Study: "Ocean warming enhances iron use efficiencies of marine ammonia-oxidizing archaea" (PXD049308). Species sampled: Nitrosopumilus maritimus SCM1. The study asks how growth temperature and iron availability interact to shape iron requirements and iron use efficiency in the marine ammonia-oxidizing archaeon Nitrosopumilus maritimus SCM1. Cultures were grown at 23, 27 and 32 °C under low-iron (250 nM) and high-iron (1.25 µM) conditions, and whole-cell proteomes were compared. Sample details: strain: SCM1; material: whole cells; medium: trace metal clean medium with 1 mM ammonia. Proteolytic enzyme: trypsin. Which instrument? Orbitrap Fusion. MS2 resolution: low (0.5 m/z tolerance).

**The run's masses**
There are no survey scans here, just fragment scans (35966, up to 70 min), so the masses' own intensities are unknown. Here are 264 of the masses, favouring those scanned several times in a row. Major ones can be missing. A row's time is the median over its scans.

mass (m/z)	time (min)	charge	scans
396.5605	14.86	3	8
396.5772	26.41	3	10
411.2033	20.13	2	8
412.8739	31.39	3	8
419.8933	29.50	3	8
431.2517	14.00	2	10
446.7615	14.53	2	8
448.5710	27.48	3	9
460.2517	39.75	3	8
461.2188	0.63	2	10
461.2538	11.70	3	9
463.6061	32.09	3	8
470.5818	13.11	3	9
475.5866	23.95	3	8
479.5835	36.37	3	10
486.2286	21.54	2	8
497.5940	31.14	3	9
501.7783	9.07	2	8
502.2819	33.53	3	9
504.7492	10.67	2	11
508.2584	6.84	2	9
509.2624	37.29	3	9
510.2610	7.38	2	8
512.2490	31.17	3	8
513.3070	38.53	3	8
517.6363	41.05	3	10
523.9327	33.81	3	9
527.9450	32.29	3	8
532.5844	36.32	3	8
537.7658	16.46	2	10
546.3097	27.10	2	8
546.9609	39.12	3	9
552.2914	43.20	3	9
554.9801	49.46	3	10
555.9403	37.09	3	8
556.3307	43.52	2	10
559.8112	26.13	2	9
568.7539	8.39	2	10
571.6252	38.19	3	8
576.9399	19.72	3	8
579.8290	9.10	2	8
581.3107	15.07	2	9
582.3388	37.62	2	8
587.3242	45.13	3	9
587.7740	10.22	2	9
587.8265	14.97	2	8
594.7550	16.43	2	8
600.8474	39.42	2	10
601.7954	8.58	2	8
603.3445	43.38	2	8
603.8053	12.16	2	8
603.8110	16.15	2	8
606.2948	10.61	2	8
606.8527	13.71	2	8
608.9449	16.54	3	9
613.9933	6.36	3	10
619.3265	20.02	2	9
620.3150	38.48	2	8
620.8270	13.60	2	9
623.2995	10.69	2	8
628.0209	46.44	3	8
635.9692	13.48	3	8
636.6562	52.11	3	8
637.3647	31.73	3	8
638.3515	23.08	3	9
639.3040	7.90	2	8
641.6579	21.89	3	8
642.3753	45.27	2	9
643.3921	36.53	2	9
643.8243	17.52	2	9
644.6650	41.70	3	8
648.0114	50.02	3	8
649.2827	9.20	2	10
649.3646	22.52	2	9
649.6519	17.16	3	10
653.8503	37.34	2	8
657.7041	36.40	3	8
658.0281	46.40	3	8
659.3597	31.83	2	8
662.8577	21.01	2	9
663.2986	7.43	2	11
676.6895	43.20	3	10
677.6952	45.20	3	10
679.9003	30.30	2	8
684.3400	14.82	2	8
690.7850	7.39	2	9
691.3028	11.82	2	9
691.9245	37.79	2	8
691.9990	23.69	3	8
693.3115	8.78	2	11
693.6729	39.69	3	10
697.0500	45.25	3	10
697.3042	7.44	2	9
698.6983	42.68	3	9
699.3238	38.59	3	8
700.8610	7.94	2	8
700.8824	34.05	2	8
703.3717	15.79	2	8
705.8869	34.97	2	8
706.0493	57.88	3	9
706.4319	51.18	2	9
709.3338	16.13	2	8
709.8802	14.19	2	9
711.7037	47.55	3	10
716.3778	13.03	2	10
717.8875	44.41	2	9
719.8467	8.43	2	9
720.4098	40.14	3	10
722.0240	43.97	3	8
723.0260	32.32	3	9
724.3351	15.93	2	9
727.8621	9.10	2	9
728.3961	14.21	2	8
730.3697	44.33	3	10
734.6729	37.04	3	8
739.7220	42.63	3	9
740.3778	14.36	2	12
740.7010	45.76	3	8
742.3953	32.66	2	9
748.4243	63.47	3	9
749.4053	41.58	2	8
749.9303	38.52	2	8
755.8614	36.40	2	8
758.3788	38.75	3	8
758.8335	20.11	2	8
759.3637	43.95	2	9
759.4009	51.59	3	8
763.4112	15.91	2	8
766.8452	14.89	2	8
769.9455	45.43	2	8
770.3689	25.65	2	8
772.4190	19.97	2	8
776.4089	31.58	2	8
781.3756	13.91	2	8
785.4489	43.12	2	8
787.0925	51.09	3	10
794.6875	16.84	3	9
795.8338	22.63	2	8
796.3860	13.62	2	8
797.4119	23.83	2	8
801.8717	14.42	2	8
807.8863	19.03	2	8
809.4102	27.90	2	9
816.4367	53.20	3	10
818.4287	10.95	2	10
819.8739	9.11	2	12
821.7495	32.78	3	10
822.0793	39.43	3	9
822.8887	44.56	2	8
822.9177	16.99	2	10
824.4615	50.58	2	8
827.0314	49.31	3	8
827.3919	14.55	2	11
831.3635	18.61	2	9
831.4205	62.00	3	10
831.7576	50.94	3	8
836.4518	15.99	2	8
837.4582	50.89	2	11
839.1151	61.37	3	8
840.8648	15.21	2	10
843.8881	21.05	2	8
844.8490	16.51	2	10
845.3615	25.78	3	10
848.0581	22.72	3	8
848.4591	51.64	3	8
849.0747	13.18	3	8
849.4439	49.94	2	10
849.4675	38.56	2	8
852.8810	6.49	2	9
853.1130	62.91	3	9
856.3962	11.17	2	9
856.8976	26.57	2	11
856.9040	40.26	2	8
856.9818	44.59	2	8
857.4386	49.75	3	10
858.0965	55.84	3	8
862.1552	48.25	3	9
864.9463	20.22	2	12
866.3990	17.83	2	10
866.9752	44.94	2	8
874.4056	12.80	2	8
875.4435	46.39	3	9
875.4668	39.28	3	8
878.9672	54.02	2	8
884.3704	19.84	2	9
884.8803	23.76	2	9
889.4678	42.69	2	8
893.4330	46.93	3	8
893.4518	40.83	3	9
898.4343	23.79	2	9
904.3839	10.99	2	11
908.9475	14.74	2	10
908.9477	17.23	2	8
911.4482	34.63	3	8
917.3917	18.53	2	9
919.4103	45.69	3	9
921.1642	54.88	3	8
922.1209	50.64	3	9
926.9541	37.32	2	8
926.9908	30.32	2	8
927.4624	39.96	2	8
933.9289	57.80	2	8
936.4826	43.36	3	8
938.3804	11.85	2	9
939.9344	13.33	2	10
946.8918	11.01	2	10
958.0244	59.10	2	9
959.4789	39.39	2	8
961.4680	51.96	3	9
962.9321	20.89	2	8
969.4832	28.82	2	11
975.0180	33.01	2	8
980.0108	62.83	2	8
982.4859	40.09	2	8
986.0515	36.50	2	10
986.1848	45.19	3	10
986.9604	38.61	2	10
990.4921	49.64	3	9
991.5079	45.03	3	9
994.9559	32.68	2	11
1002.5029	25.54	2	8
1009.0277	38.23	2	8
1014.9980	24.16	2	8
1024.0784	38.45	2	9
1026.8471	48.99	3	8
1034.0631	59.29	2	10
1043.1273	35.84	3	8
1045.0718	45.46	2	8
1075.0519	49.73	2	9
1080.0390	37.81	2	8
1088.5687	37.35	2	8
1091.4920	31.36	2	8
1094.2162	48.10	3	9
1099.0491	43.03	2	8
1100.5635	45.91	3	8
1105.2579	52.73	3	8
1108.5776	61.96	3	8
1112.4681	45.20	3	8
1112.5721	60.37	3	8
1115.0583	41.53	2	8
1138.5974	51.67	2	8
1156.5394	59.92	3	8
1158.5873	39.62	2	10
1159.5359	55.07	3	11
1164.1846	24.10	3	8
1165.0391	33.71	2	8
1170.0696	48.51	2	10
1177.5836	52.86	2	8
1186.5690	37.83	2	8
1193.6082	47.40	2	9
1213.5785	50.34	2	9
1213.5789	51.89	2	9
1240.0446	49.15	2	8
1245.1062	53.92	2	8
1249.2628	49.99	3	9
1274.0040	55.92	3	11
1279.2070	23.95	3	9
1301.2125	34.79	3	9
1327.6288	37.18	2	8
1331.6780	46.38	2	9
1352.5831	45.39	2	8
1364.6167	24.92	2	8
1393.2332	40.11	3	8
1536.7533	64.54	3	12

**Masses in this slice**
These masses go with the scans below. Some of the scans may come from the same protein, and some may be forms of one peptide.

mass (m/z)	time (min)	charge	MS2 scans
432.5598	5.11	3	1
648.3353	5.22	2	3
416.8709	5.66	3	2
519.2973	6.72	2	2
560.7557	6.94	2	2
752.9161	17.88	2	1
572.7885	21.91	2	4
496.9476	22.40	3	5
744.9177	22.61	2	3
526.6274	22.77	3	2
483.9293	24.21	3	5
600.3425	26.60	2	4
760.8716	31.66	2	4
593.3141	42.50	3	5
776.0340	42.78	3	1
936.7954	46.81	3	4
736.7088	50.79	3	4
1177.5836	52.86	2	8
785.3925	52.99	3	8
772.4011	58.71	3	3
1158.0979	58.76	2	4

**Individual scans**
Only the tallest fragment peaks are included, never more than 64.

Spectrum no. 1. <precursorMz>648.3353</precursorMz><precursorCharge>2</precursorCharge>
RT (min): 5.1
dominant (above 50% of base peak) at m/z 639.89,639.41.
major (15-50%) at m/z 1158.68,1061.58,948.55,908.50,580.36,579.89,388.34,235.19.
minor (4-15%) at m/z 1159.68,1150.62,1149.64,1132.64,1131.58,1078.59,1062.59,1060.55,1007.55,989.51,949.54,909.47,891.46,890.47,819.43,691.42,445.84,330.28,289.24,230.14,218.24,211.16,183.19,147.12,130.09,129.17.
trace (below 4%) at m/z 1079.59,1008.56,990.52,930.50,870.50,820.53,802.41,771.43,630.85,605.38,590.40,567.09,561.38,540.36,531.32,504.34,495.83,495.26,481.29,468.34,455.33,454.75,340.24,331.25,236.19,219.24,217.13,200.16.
Annotated peaks: 129.17 y1-H2O, 147.12 y1, 200.16 y2-H2O, 217.13 b2-H2O, 218.24 y2, 235.19 b2, 289.24 y3, 330.28 b3-H2O, 388.34 y4, 579.89 y11++, 590.40 y6, 605.38 b5, 639.41 prec-H2O++, 691.42 y7, 802.41 y8-NH3, 819.43 y8, 820.53 y8 M+1, 890.47 b8-H2O, 908.50 b8, 909.47 b8 M+1, 930.50 y9-H2O, 948.55 y9, 949.54 y9 M+1, 989.51 b9-H2O, 1007.55 b9, 1008.56 b9 M+1, 1060.55 b10-H2O, 1061.58 y10, 1062.59 y10 M+1, 1078.59 b10, 1079.59 b10 M+1, 1131.58 b11-H2O, 1149.64 b11, 1150.62 b11 M+1, 1158.68 y11, 1159.68 y11 M+1
What it could be:
#1 HPIEQTSDVAAK: 99%
From: Myo-inositol-1-phosphate synthase (Nmar_0649, A9A3B6)

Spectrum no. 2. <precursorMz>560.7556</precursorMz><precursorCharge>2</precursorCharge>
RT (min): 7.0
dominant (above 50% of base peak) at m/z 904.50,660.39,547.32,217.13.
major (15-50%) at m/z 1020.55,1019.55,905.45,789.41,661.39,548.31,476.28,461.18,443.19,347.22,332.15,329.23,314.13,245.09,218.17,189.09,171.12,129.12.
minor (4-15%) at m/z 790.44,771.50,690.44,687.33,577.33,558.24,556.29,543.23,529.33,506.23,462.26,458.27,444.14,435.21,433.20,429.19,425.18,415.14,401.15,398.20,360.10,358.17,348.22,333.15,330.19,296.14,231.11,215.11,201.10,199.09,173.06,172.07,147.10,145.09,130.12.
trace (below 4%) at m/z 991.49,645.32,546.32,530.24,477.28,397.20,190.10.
Annotated peaks: 129.12 y1-H2O, 147.10 y1, 189.09 a2, 199.09 b2-H2O, 201.10 y2-NH3, 217.13 b2, 314.13 b3-H2O, 329.23 y3-H2O, 332.15 b3, 347.22 y3, 433.20 a4, 443.19 b4-H2O, 444.14 b4-H2O M+1, 458.27 y4-H2O, 461.18 b4, 462.26 b4 M+1, 476.28 y4, 477.28 y4 M+1, 529.33 y5-H2O, 546.32 a5, 547.32 y5, 548.31 y5 M+1, 556.29 b5-H2O, 645.32 b6, 660.39 y6, 661.39 y6 M+1, 771.50 y7-H2O, 789.41 y7, 790.44 y7 M+1, 904.50 y8, 905.45 y8 M+1, 1019.55 y9, 1020.55 y9 M+1
What it could be:
#1 TDDEIAEEAK: 99%
From: Myo-inositol-1-phosphate synthase (Nmar_0649, A9A3B6)

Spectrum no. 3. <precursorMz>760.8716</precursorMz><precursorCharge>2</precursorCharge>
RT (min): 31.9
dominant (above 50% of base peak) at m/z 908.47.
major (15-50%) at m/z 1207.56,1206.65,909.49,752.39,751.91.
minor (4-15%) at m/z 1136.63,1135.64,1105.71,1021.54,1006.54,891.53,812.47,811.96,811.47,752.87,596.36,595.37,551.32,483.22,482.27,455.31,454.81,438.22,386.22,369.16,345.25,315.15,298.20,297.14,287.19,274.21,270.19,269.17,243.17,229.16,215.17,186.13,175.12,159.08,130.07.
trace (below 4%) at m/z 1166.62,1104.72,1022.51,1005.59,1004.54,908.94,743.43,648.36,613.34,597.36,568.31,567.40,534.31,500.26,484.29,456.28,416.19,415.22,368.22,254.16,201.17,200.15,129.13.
Annotated peaks: 159.08 W immonium, 175.12 y1, 274.21 y2, 287.19 a2, 297.14 b2-H2O, 298.20 b2-NH3, 315.15 b2, 368.22 b3-H2O, 369.16 b3-NH3, 454.81 y7++, 482.27 b4-H2O, 483.22 b4-NH3, 484.29 b4-NH3 M+1, 500.26 b4, 534.31 y4, 595.37 b5-H2O, 596.36 b5-NH3, 597.36 b5-NH3 M+1, 613.34 b5, 648.36 y5, 751.91 prec-H2O++, 811.47 y6, 891.53 y7-NH3, 908.47 y7, 1004.54 y8-NH3, 1021.54 y8, 1022.51 y8 M+1, 1135.64 y9, 1136.63 y9 M+1, 1206.65 y10, 1207.56 y10 M+1
What it could be:
#1 QWANIPYNMEVR: 99%
From: Myo-inositol-1-phosphate synthase (Nmar_0649, A9A3B6)

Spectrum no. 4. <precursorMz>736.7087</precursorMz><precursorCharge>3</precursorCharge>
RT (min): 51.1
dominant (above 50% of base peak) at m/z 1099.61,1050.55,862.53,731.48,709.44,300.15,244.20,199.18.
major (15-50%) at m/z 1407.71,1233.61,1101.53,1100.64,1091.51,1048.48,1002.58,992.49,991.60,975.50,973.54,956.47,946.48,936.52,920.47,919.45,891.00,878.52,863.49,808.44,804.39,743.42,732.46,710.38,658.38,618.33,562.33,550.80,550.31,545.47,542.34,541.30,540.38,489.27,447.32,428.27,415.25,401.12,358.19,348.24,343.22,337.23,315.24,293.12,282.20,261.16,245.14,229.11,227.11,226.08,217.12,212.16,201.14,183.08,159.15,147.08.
Annotated peaks: 147.08 y1, 159.15 W immonium, 199.18 a2, 226.08 y2-H2O, 244.20 y2, 541.30 b5, 550.31 y9++, 658.38 y5, 946.48 b8, 991.60 y16++, 1002.58 y8, 1048.48 y17++, 1091.51 b9-H2O, 1099.61 y9, 1100.64 y9 M+1
What it could be:
#1 LINEAIYEYPNMVDWIPK: 99%
From: Myo-inositol-1-phosphate synthase (Nmar_0649, A9A3B6)

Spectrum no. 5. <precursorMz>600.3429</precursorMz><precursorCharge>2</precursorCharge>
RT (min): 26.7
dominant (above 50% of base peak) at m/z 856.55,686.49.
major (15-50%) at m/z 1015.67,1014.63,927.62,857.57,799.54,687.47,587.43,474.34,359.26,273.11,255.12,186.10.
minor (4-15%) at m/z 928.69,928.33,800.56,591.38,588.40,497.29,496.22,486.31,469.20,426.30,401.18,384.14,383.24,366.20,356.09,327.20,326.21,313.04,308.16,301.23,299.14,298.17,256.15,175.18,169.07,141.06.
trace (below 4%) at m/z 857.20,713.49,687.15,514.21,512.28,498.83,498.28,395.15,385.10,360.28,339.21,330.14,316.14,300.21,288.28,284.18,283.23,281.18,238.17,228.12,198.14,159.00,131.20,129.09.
Annotated peaks: 169.07 b2-NH3, 175.18 y1, 186.10 b2, 255.12 b3-H2O, 273.11 b3, 288.28 y2, 316.14 a4, 326.21 b4-H2O, 359.26 y3, 360.28 y3 M+1, 383.24 b5-H2O, 384.14 b5-NH3, 385.10 b5-NH3 M+1, 401.18 b5, 474.34 y4, 486.31 a6, 496.22 b6-H2O, 497.29 b6-NH3, 498.28 b6-NH3 M+1, 514.21 b6, 587.43 y5, 588.40 y5 M+1, 591.38 prec-H2O++, 686.49 y6, 799.54 y7, 800.56 y7 M+1, 856.55 y8, 927.62 y9, 1014.63 y10, 1015.67 y10 M+1
What it could be:
#1 ANSAGIVIDAIR: 99%
From: Myo-inositol-1-phosphate synthase (Nmar_0649, A9A3B6)

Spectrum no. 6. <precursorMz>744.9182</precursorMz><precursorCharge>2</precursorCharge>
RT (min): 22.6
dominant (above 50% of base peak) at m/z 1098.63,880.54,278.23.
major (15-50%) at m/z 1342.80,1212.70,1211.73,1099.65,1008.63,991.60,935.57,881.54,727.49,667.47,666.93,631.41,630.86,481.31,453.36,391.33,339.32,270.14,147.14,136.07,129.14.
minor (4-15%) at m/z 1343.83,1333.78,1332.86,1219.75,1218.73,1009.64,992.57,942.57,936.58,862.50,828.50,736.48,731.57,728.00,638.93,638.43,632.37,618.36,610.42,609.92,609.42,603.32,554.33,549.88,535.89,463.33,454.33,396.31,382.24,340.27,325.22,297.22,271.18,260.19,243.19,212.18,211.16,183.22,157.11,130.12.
Annotated peaks: 129.14 a2, 136.07 Y immonium, 147.14 y1, 157.11 b2, 243.19 a4, 260.19 y2-H2O, 271.18 b4, 278.23 y2, 391.33 y3, 453.36 a6, 463.33 b6-H2O, 481.31 b6, 549.88 b12++, 554.33 y4, 609.42 b7, 609.92 y11++, 638.43 y12++, 666.93 y13++, 862.50 y8-H2O, 880.54 y8, 881.54 y8 M+1, 935.57 b11, 936.58 b11 M+1, 991.60 y9-NH3, 992.57 y9-NH3 M+1, 1008.63 y9, 1009.64 y9 M+1, 1098.63 b12, 1099.65 b12 M+1, 1211.73 b13, 1212.70 b13 M+1, 1218.73 y11, 1219.75 y11 M+1, 1332.86 y13, 1333.78 y13 M+1, 1342.80 b14, 1343.83 b14 M+1
What it could be:
#1 GVGGPIKPASAYLMK: 99%
From: Myo-inositol-1-phosphate synthase (Nmar_0649, A9A3B6)

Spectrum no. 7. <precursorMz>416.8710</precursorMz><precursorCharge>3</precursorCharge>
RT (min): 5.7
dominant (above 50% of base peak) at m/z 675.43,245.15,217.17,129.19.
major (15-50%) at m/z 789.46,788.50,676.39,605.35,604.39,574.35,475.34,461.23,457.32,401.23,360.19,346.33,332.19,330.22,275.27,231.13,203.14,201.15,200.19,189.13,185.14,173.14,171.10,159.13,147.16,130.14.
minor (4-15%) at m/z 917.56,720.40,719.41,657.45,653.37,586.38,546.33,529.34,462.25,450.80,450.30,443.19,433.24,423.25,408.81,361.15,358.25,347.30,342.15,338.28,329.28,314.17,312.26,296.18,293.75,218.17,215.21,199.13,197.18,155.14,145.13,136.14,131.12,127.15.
Compared with scan 2, this peptide measures about 128.09 Da heavier. The peaks in common include that scan's b2, b3, b4 and y1. Moved by the same mass: that scan's y3 to 475.34 (y4 here), y4 to 604.39 (y5 here), y5 to 675.43 (y6 here), y6 to 788.50 (y7 here), y7 to 917.56 (y8 here).
Annotated peaks: 129.19 y1-H2O, 147.16 y1, 189.13 a2, 199.13 b2-H2O, 217.17 b2, 231.13 b4++, 275.27 y2, 314.17 b3-H2O or b6-H2O++, 329.28 y3-NH3 or y6-H2O++, 332.19 b3, 338.28 y6++, 346.33 y3, 433.24 a4, 443.19 b4-H2O or b8-H2O++, 457.32 y4-H2O, 461.23 b4, 475.34 y4, 574.35 b5 or y10++, 604.39 y5, 605.35 y5 M+1, 675.43 y6, 676.39 y6 M+1, 788.50 y7, 789.46 y7 M+1, 917.56 y8
What it could be:
#1 TDDEIAEEAKK: 99%
From: Myo-inositol-1-phosphate synthase (Nmar_0649, A9A3B6)

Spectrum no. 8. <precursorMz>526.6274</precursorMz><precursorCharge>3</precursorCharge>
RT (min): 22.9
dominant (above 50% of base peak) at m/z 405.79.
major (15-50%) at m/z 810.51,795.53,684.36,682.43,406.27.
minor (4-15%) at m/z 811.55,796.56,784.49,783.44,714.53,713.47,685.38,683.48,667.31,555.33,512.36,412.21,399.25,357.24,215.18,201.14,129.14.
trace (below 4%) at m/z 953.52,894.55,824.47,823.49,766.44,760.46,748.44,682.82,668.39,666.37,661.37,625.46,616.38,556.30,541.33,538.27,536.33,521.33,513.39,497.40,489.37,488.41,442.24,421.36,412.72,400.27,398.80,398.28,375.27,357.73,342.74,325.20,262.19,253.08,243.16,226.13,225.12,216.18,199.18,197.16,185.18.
Annotated peaks: 129.14 y1-H2O, 215.18 a2, 225.12 b2-H2O, 243.16 b2, 262.19 y2, 342.74 b6++, 398.28 y7++, 399.25 y3, 400.27 y3 M+1, 555.33 b5, 625.46 y5, 667.31 b6-NH3, 682.43 y6, 684.36 b6, 685.38 b6 M+1, 766.44 b7-NH3, 783.44 b7, 784.49 b7 M+1, 795.53 y7, 796.56 y7 M+1, 894.55 y8, 953.52 b9
What it could be:
#1 KNPSQEVIGIIHDK: 99%
From: Myo-inositol-1-phosphate synthase (Nmar_0649, A9A3B6)

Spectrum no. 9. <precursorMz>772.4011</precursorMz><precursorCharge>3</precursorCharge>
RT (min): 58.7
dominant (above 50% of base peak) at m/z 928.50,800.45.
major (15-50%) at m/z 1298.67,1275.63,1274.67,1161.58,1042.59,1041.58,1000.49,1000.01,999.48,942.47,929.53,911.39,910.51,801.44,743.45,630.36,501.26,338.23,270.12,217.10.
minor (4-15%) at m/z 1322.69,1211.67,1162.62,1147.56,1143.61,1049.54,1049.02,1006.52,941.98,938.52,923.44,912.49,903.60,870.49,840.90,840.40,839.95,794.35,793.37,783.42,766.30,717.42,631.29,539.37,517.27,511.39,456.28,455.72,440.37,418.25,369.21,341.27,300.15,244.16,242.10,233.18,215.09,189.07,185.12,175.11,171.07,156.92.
Annotated peaks: 175.11 y1, 270.12 b3, 338.23 y2, 341.27 a4, 369.21 b4, 501.26 y3, 511.39 a6, 539.37 b6, 630.36 y4, 631.29 y4 M+1, 743.45 y5, 783.42 y6-NH3, 800.45 y6, 801.44 y6 M+1, 870.49 b9, 910.51 y7-H2O, 928.50 y7, 929.53 y7 M+1, 1041.58 y8, 1042.59 y8 M+1, 1143.61 b12-H2O, 1161.58 b12, 1162.62 b12 M+1, 1211.67 y10, 1274.67 b13, 1275.63 b13 M+1, 1298.67 y11
What it could be:
#1 VGLVGIGNC[+57.0215]FSGLIQGIEYYR: 99%
From: Myo-inositol-1-phosphate synthase (Nmar_0649, A9A3B6)

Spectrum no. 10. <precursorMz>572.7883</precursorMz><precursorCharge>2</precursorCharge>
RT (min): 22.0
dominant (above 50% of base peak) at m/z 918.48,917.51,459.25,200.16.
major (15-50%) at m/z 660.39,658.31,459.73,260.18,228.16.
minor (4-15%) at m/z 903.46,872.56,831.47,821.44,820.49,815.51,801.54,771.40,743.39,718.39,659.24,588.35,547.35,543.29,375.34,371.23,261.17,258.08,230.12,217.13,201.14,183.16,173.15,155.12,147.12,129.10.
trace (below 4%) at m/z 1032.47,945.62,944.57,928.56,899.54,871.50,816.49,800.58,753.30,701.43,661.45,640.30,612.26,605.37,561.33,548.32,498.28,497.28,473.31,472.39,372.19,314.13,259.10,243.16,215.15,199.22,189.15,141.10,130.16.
Annotated peaks: 129.10 y1-H2O, 147.12 y1, 200.16 a2, 228.16 b2, 243.16 y2-NH3, 260.18 y2, 375.34 y3, 459.25 y8++, 473.31 y4-NH3, 547.35 y5, 548.32 y5 M+1, 660.39 y6, 661.45 y6 M+1, 753.30 b7-NH3, 820.49 y7, 821.44 y7 M+1, 899.54 y8-H2O, 917.51 y8, 918.48 y8 M+1
What it could be:
#1 NIPC[+57.0215]IGDDIK: 99%
From: Myo-inositol-1-phosphate synthase (Nmar_0649, A9A3B6)

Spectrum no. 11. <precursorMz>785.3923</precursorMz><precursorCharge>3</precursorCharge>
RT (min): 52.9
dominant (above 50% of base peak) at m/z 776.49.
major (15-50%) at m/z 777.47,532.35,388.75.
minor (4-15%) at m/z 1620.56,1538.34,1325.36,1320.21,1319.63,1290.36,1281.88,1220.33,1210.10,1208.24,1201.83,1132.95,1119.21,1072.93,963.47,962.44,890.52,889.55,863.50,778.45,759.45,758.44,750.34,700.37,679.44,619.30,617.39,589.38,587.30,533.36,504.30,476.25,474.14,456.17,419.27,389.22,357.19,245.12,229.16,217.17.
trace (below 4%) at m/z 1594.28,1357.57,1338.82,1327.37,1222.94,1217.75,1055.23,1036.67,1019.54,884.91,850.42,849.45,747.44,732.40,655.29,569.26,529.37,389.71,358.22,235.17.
Annotated peaks: 229.16 b2, 388.75 y7++, 419.27 y4, 532.35 y5, 533.36 y5 M+1, 569.26 b5-H2O, 587.30 b5, 679.44 y6, 700.37 b6, 758.44 y7-H2O, 759.45 y7-NH3, 776.49 y7, 777.47 y7 M+1, 863.50 b7, 889.55 y8, 890.52 y8 M+1, 962.44 b8, 963.47 b8 M+1, 1019.54 b9, 1036.67 y9
What it could be:
#1 LDDDQIYVGPSDFIPFLGNTK: 99%
From: Myo-inositol-1-phosphate synthase (Nmar_0649, A9A3B6)

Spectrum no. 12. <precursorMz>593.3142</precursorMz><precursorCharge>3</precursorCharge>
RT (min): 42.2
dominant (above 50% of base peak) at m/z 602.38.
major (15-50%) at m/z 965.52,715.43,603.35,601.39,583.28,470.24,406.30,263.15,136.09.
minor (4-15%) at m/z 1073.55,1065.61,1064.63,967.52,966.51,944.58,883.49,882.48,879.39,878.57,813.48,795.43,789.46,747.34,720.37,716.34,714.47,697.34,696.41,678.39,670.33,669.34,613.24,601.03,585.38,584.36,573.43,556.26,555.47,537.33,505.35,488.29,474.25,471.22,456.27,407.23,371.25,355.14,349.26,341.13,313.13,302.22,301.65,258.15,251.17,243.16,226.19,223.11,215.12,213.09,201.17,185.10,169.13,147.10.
Annotated peaks: 136.09 Y immonium, 147.10 y1, 213.09 b2-H2O, 341.13 b4-H2O, 349.26 y3, 406.30 y4, 470.24 b5-H2O, 471.22 b5-H2O M+1, 505.35 y5, 583.28 b6-H2O, 601.39 b6, 602.38 y6, 603.35 y6 M+1, 696.41 b7-H2O, 714.47 b7, 715.43 y7, 716.34 y7 M+1, 813.48 b8, 878.57 y8, 879.39 y8 M+1, 965.52 y9, 966.51 y9 M+1, 1064.63 y10, 1065.61 y10 M+1
What it could be:
#1 ETGAEIIVSYLPVGSDK: 99%
From: Myo-inositol-1-phosphate synthase (Nmar_0649, A9A3B6)

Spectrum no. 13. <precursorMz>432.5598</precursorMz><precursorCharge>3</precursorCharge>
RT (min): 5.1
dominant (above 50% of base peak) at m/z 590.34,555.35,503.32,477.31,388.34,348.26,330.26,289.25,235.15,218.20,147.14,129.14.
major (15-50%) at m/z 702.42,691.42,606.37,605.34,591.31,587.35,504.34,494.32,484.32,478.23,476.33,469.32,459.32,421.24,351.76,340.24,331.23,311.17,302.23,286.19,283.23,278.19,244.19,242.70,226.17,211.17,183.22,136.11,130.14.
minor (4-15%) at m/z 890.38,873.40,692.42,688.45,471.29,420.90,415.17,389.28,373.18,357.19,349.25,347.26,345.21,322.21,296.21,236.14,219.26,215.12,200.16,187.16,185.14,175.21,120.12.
The same neutral mass as scan 1, in a different charge state and at about the same time. Recurring here: that scan's b2, b5, y1, y2, y3, y4, y6 and y7.
Annotated peaks: 129.14 y1-H2O, 147.14 y1, 200.16 y2-H2O, 218.20 y2, 235.15 b2, 289.25 y3, 330.26 b3-H2O, 348.26 b3, 388.34 y4, 389.28 y4 M+1, 459.32 b4-H2O, 477.31 b4, 478.23 b4 M+1, 503.32 y5, 587.35 b5-H2O, 590.34 y6, 591.31 y6 M+1, 605.34 b5, 606.37 b5 M+1, 691.42 y7, 692.42 y7 M+1
What it could be:
#1 HPIEQTSDVAAK: 99%
From: Myo-inositol-1-phosphate synthase (Nmar_0649, A9A3B6)

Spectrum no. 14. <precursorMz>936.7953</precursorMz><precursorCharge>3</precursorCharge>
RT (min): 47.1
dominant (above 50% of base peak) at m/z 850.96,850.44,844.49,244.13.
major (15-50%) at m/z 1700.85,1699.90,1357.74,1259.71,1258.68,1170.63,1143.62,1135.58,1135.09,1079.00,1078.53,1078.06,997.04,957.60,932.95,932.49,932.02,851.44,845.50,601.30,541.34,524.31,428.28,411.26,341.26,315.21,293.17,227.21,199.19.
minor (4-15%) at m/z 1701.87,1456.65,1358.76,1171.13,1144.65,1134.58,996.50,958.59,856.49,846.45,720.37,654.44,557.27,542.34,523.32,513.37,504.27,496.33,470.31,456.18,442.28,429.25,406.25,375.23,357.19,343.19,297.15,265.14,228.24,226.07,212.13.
Compared with scan 4, the neutral mass is about 600.26 Da heavier. The peaks in common include that scan's b5 and y2. Moved by the same mass, divided by the ion's charge: scan 4's y5 to 1258.68 (y10 here), y9 to 1699.90 (y14 here), y9++ to 850.44 (y14++ here).
Annotated peaks: 199.19 a2, 227.21 b2, 244.13 y2, 341.26 b3, 357.19 y3-H2O, 375.23 y3, 442.28 a4, 470.31 b4, 504.27 y4, 513.37 a5, 523.32 b5-H2O, 524.31 b5-NH3, 541.34 b5, 542.34 b5 M+1, 601.30 y5-H2O, 654.44 b6, 844.49 y7, 845.50 y7 M+1, 850.44 y14++, 932.02 y15++, 957.60 y8, 958.59 y8 M+1, 996.50 y16++, 1078.06 y17++, 1134.58 y18++, 1143.62 y9, 1144.65 y9 M+1, 1258.68 y10, 1259.71 y10 M+1, 1357.74 y11, 1358.76 y11 M+1, 1699.90 y14, 1700.85 y14 M+1
What it could be:
#1 LINEAIYEYPNMVDWIPKDEMPK: 99%
From: Myo-inositol-1-phosphate synthase (Nmar_0649, A9A3B6)

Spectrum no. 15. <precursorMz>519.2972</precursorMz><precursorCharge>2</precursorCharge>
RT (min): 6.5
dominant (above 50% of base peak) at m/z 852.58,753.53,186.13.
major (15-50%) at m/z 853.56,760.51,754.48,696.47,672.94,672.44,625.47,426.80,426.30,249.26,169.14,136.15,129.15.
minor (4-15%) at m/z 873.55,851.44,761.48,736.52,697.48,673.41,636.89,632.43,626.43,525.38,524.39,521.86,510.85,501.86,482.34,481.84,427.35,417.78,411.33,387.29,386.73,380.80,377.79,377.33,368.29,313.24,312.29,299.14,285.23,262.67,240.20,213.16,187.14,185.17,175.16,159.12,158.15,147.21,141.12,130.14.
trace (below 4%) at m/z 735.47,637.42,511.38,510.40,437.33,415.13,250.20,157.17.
Annotated peaks: 157.17 y1-H2O, 169.14 b2-NH3, 175.16 y1, 186.13 b2, 285.23 b3, 312.29 y2, 377.33 y7++, 411.33 y3, 426.80 y8++, 510.40 prec-H2O++, 524.39 y4, 525.38 y4 M+1, 625.47 y5, 626.43 y5 M+1, 696.47 y6, 697.48 y6 M+1, 735.47 y7-H2O, 736.52 y7-NH3, 753.53 y7, 754.48 y7 M+1, 852.58 y8, 853.56 y8 M+1
What it could be:
#1 GQVGATIVHR: 99%
From: Myo-inositol-1-phosphate synthase (Nmar_0649, A9A3B6)

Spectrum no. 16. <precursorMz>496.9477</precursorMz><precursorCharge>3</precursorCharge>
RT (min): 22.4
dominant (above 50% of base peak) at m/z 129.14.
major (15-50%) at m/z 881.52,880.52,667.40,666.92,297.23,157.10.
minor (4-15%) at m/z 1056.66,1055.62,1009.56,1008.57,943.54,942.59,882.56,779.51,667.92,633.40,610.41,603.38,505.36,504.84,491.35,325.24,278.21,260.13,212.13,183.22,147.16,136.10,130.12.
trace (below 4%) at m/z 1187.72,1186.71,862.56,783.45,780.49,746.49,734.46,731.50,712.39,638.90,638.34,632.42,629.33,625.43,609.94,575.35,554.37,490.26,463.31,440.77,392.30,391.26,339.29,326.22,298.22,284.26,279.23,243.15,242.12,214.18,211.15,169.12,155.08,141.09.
The same neutral mass as scan 6, at another charge and at about the same time. Recurring here: that scan's y2, y3, y4, y8, y9, y11++, y12++ and y13++.
Annotated peaks: 129.14 a2 or y1-H2O, 136.10 Y immonium, 147.16 y1, 157.10 b2, 214.18 b3, 260.13 y2-H2O, 278.21 y2, 391.26 y3, 440.77 y8++, 504.84 y9++, 554.37 y4, 609.94 y11++, 625.43 y5, 638.34 y12++, 666.92 y13++, 712.39 y6, 783.45 y7, 880.52 y8, 881.52 y8 M+1, 1008.57 y9, 1009.56 y9 M+1
What it could be:
#1 GVGGPIKPASAYLMK: 99%
From: Myo-inositol-1-phosphate synthase (Nmar_0649, A9A3B6)

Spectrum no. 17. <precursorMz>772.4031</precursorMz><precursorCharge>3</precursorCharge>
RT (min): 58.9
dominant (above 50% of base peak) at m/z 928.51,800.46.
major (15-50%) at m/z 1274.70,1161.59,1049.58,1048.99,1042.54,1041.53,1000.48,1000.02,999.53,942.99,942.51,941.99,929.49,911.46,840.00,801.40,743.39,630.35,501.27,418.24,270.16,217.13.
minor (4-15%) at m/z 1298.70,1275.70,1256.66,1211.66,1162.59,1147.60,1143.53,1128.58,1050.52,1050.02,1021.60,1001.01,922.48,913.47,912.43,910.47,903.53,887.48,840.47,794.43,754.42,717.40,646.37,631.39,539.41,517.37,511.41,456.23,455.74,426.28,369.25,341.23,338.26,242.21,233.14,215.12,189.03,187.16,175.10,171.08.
Same precursor as scan 9 and at about the same time. Shared peaks include scan 9's y3, y4, y5, y6, y7, y8, y10 and y11.
Annotated peaks: 175.10 y1, 242.21 a3, 270.16 b3, 338.26 y2, 341.23 a4, 369.25 b4, 426.28 b5, 501.27 y3, 511.41 a6, 539.41 b6, 630.35 y4, 631.39 y4 M+1, 743.39 y5, 794.43 y13-H2O++, 800.46 y6, 801.40 y6 M+1, 910.47 y7-H2O, 911.46 y7-NH3, 912.43 y7-NH3 M+1, 928.51 y7, 929.49 y7 M+1, 999.53 b10-H2O, 1041.53 y8, 1042.54 y8 M+1, 1161.59 b12, 1162.59 b12 M+1, 1211.66 y10, 1256.66 b13-H2O, 1274.70 b13, 1275.70 b13 M+1, 1298.70 y11
What it could be:
#1 VGLVGIGNC[+57.0215]FSGLIQGIEYYR: 99%
From: Myo-inositol-1-phosphate synthase (Nmar_0649, A9A3B6)

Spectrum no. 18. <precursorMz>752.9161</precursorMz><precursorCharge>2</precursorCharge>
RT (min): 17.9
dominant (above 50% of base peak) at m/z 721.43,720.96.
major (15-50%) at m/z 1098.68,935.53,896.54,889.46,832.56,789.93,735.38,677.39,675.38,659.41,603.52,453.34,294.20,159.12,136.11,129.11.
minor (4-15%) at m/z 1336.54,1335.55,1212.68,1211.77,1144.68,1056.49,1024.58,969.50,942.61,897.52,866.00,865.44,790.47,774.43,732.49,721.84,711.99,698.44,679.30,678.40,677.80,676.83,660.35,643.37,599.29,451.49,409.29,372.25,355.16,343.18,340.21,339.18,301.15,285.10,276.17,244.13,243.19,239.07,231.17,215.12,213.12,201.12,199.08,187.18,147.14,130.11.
Relative to scan 6, the neutral mass is about 16.00 Da heavier. Recurring here: scan 6's b11, b12, b13 and y1. Shifted by that mass: that scan's y2 to 294.20, y8 to 896.54, y9 to 1024.58.
Annotated peaks: 129.11 a2 or y1-H2O, 136.11 Y immonium, 147.14 y1, 243.19 a4, 276.17 y2-H2O, 294.20 y2, 453.34 a6, 896.54 y8, 897.52 y8 M+1, 935.53 b11, 1024.58 y9, 1098.68 b12, 1211.77 b13
What it could be:
#1 GVGGPIKPASAYLM[+15.9949]K: 90%
From: Myo-inositol-1-phosphate synthase (Nmar_0649, A9A3B6)

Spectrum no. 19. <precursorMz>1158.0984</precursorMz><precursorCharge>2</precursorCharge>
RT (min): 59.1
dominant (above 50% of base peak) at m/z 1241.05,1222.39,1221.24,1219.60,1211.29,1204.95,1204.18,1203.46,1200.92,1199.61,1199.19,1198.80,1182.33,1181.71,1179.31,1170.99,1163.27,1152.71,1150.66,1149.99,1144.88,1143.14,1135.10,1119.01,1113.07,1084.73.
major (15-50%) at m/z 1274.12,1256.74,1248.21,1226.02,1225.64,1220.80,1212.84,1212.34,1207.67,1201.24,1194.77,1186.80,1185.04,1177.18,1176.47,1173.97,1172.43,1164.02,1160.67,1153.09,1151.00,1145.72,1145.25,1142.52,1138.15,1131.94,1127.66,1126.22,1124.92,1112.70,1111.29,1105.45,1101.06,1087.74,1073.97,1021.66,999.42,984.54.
Annotated peaks: no ion series assigned
What it could be:
#1 VGLVGIGNC[+57.0215]FSGLIQGIEYYR: 60%
From: Myo-inositol-1-phosphate synthase (Nmar_0649, A9A3B6), if the peptide is right

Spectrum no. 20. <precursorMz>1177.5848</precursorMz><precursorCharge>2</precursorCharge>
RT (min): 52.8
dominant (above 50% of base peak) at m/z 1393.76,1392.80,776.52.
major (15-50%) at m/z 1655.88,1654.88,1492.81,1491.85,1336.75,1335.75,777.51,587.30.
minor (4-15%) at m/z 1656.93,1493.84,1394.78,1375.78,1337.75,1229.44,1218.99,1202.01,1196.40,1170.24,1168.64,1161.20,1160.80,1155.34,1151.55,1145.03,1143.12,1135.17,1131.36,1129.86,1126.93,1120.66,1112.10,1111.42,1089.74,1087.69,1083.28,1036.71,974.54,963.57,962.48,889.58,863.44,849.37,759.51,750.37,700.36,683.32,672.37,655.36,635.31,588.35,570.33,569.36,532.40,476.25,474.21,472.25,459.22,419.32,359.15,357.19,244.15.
Same neutral mass as scan 11, in a different charge state and at about the same time. Shared peaks include that scan's b6, b7, b8, y4, y5, y7, y8 and y9.
Annotated peaks: 419.32 y4, 459.22 b4, 532.40 y5, 569.36 b5-H2O, 570.33 b5-NH3, 587.30 b5, 588.35 b5 M+1, 672.37 a6, 683.32 b6-NH3, 700.36 b6, 759.51 y7-NH3, 776.52 y7, 777.51 y7 M+1, 863.44 b7, 889.58 y8, 962.48 b8, 963.57 b8 M+1, 1036.71 y9, 1112.10 y20-H2O++, 1151.55 y10, 1168.64 prec-H2O++, 1335.75 y12, 1336.75 y12 M+1, 1375.78 y13-NH3, 1392.80 y13, 1393.76 y13 M+1, 1491.85 y14, 1492.81 y14 M+1, 1654.88 y15, 1655.88 y15 M+1
What it could be:
#1 LDDDQIYVGPSDFIPFLGNTK: 99%
From: Myo-inositol-1-phosphate synthase (Nmar_0649, A9A3B6)

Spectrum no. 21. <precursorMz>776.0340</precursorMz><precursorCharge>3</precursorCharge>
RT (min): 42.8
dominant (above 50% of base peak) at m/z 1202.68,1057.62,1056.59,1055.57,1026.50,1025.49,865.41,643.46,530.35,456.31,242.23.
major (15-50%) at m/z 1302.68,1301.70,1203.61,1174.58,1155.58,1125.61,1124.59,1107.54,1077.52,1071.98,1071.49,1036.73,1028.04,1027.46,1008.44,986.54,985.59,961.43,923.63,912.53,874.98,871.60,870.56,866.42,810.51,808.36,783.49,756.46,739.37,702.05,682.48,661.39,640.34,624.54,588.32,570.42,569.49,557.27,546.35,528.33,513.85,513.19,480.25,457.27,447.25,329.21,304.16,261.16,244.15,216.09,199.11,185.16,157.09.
Annotated peaks: 157.09 a2, 185.16 b2, 242.23 b3, 244.15 y2-NH3, 261.16 y2, 447.25 y4, 513.19 y9++, 528.33 b10++, 546.35 y5, 557.27 b6-H2O, 661.39 y6, 865.41 y8, 866.42 y8 M+1, 912.53 a9, 961.43 y17++, 1008.44 y9-NH3, 1025.49 y9, 1026.50 y9 M+1, 1055.57 b10, 1071.98 y19++, 1124.59 y10, 1202.68 b11, 1203.61 b11 M+1, 1301.70 b12, 1302.68 b12 M+1
What it could be:
#1 LAGYGIHDIDFVC[+57.0215]GFDVGENK: 99%
From: Myo-inositol-1-phosphate synthase (Nmar_0649, A9A3B6)

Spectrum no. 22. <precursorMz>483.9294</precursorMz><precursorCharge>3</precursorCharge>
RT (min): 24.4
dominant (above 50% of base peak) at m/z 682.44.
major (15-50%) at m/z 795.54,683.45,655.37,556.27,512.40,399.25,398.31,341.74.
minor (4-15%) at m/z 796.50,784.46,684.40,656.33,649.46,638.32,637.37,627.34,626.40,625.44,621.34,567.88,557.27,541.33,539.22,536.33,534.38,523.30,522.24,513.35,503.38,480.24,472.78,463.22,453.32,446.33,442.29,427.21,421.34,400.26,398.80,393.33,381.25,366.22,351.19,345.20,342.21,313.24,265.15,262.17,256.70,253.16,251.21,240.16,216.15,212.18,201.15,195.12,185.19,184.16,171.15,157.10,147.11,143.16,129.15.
Compared with scan 8, this peptide measures about 128.09 Da lighter. Shared peaks include that scan's y2, y3, y5, y6, y7 and y7++. Moved by the same mass: that scan's b5 to 427.21 (b4 here), b6 to 556.27 (b5 here), b7 to 655.37 (b6 here).
Annotated peaks: 129.15 y1-H2O, 147.11 y1, 184.16 a2, 195.12 b2-NH3, 212.18 b2, 262.17 y2, 313.24 y5++, 341.74 y6++, 381.25 y3-H2O, 398.31 y7++, 399.25 y3, 400.26 y3 M+1, 427.21 b4, 512.40 y4 or y9++, 539.22 b5-NH3, 556.27 b5, 557.27 b5 M+1, 625.44 y5, 626.40 y5 M+1, 637.37 b6-H2O, 638.32 b6-NH3, 655.37 b6, 656.33 b6 M+1, 682.44 y6, 683.45 y6 M+1, 795.54 y7, 796.50 y7 M+1
What it could be:
#1 NPSQEVIGIIHDK: 99%
From: Myo-inositol-1-phosphate synthase (Nmar_0649, A9A3B6)

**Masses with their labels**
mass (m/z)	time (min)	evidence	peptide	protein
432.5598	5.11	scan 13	HPIEQTSDVAAK	Myo-inositol-1-phosphate synthase (A9A3B6)
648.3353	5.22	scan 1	HPIEQTSDVAAK	Myo-inositol-1-phosphate synthase (A9A3B6)
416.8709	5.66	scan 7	TDDEIAEEAKK	Myo-inositol-1-phosphate synthase (A9A3B6)
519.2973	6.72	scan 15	GQVGATIVHR	Myo-inositol-1-phosphate synthase (A9A3B6)
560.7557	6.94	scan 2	TDDEIAEEAK	Myo-inositol-1-phosphate synthase (A9A3B6)
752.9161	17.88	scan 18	GVGGPIKPASAYLM[+15.9949]K	Myo-inositol-1-phosphate synthase (A9A3B6)
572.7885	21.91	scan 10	NIPC[+57.0215]IGDDIK	Myo-inositol-1-phosphate synthase (A9A3B6)
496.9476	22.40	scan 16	GVGGPIKPASAYLMK	Myo-inositol-1-phosphate synthase (A9A3B6)
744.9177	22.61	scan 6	GVGGPIKPASAYLMK	Myo-inositol-1-phosphate synthase (A9A3B6)
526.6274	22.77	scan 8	KNPSQEVIGIIHDK	Myo-inositol-1-phosphate synthase (A9A3B6)
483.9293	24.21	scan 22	NPSQEVIGIIHDK	Myo-inositol-1-phosphate synthase (A9A3B6)
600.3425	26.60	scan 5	ANSAGIVIDAIR	Myo-inositol-1-phosphate synthase (A9A3B6)
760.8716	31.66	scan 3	QWANIPYNMEVR	Myo-inositol-1-phosphate synthase (A9A3B6)
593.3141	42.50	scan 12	ETGAEIIVSYLPVGSDK	Myo-inositol-1-phosphate synthase (A9A3B6)
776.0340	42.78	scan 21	LAGYGIHDIDFVC[+57.0215]GFDVGENK	Myo-inositol-1-phosphate synthase (A9A3B6)
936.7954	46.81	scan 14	LINEAIYEYPNMVDWIPKDEMPK	Myo-inositol-1-phosphate synthase (A9A3B6)
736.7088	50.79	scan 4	LINEAIYEYPNMVDWIPK	Myo-inositol-1-phosphate synthase (A9A3B6)
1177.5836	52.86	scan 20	LDDDQIYVGPSDFIPFLGNTK	Myo-inositol-1-phosphate synthase (A9A3B6)
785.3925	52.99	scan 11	LDDDQIYVGPSDFIPFLGNTK	Myo-inositol-1-phosphate synthase (A9A3B6)
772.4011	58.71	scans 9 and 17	VGLVGIGNC[+57.0215]FSGLIQGIEYYR	Myo-inositol-1-phosphate synthase (A9A3B6)
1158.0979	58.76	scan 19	VGLVGIGNC[+57.0215]FSGLIQGIEYYR (uncertain)	Myo-inositol-1-phosphate synthase (A9A3B6), if the peptide is right

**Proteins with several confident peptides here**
- Scans 1, 2, 3, 4, 5, 6, 7, 8, 9, 10, 11, 12, 13, 14, 15, 16, 17, 18, 20, 21 and 22: 16 peptides of Myo-inositol-1-phosphate synthase (Nmar_0649, A9A3B6). These scans cover residues 7-62, 66-88, 118-128, 132-148, 186-205, 260-280, 290-301, 308-319 and 328-354 of its 364 residues. Scan 19 may belong here too.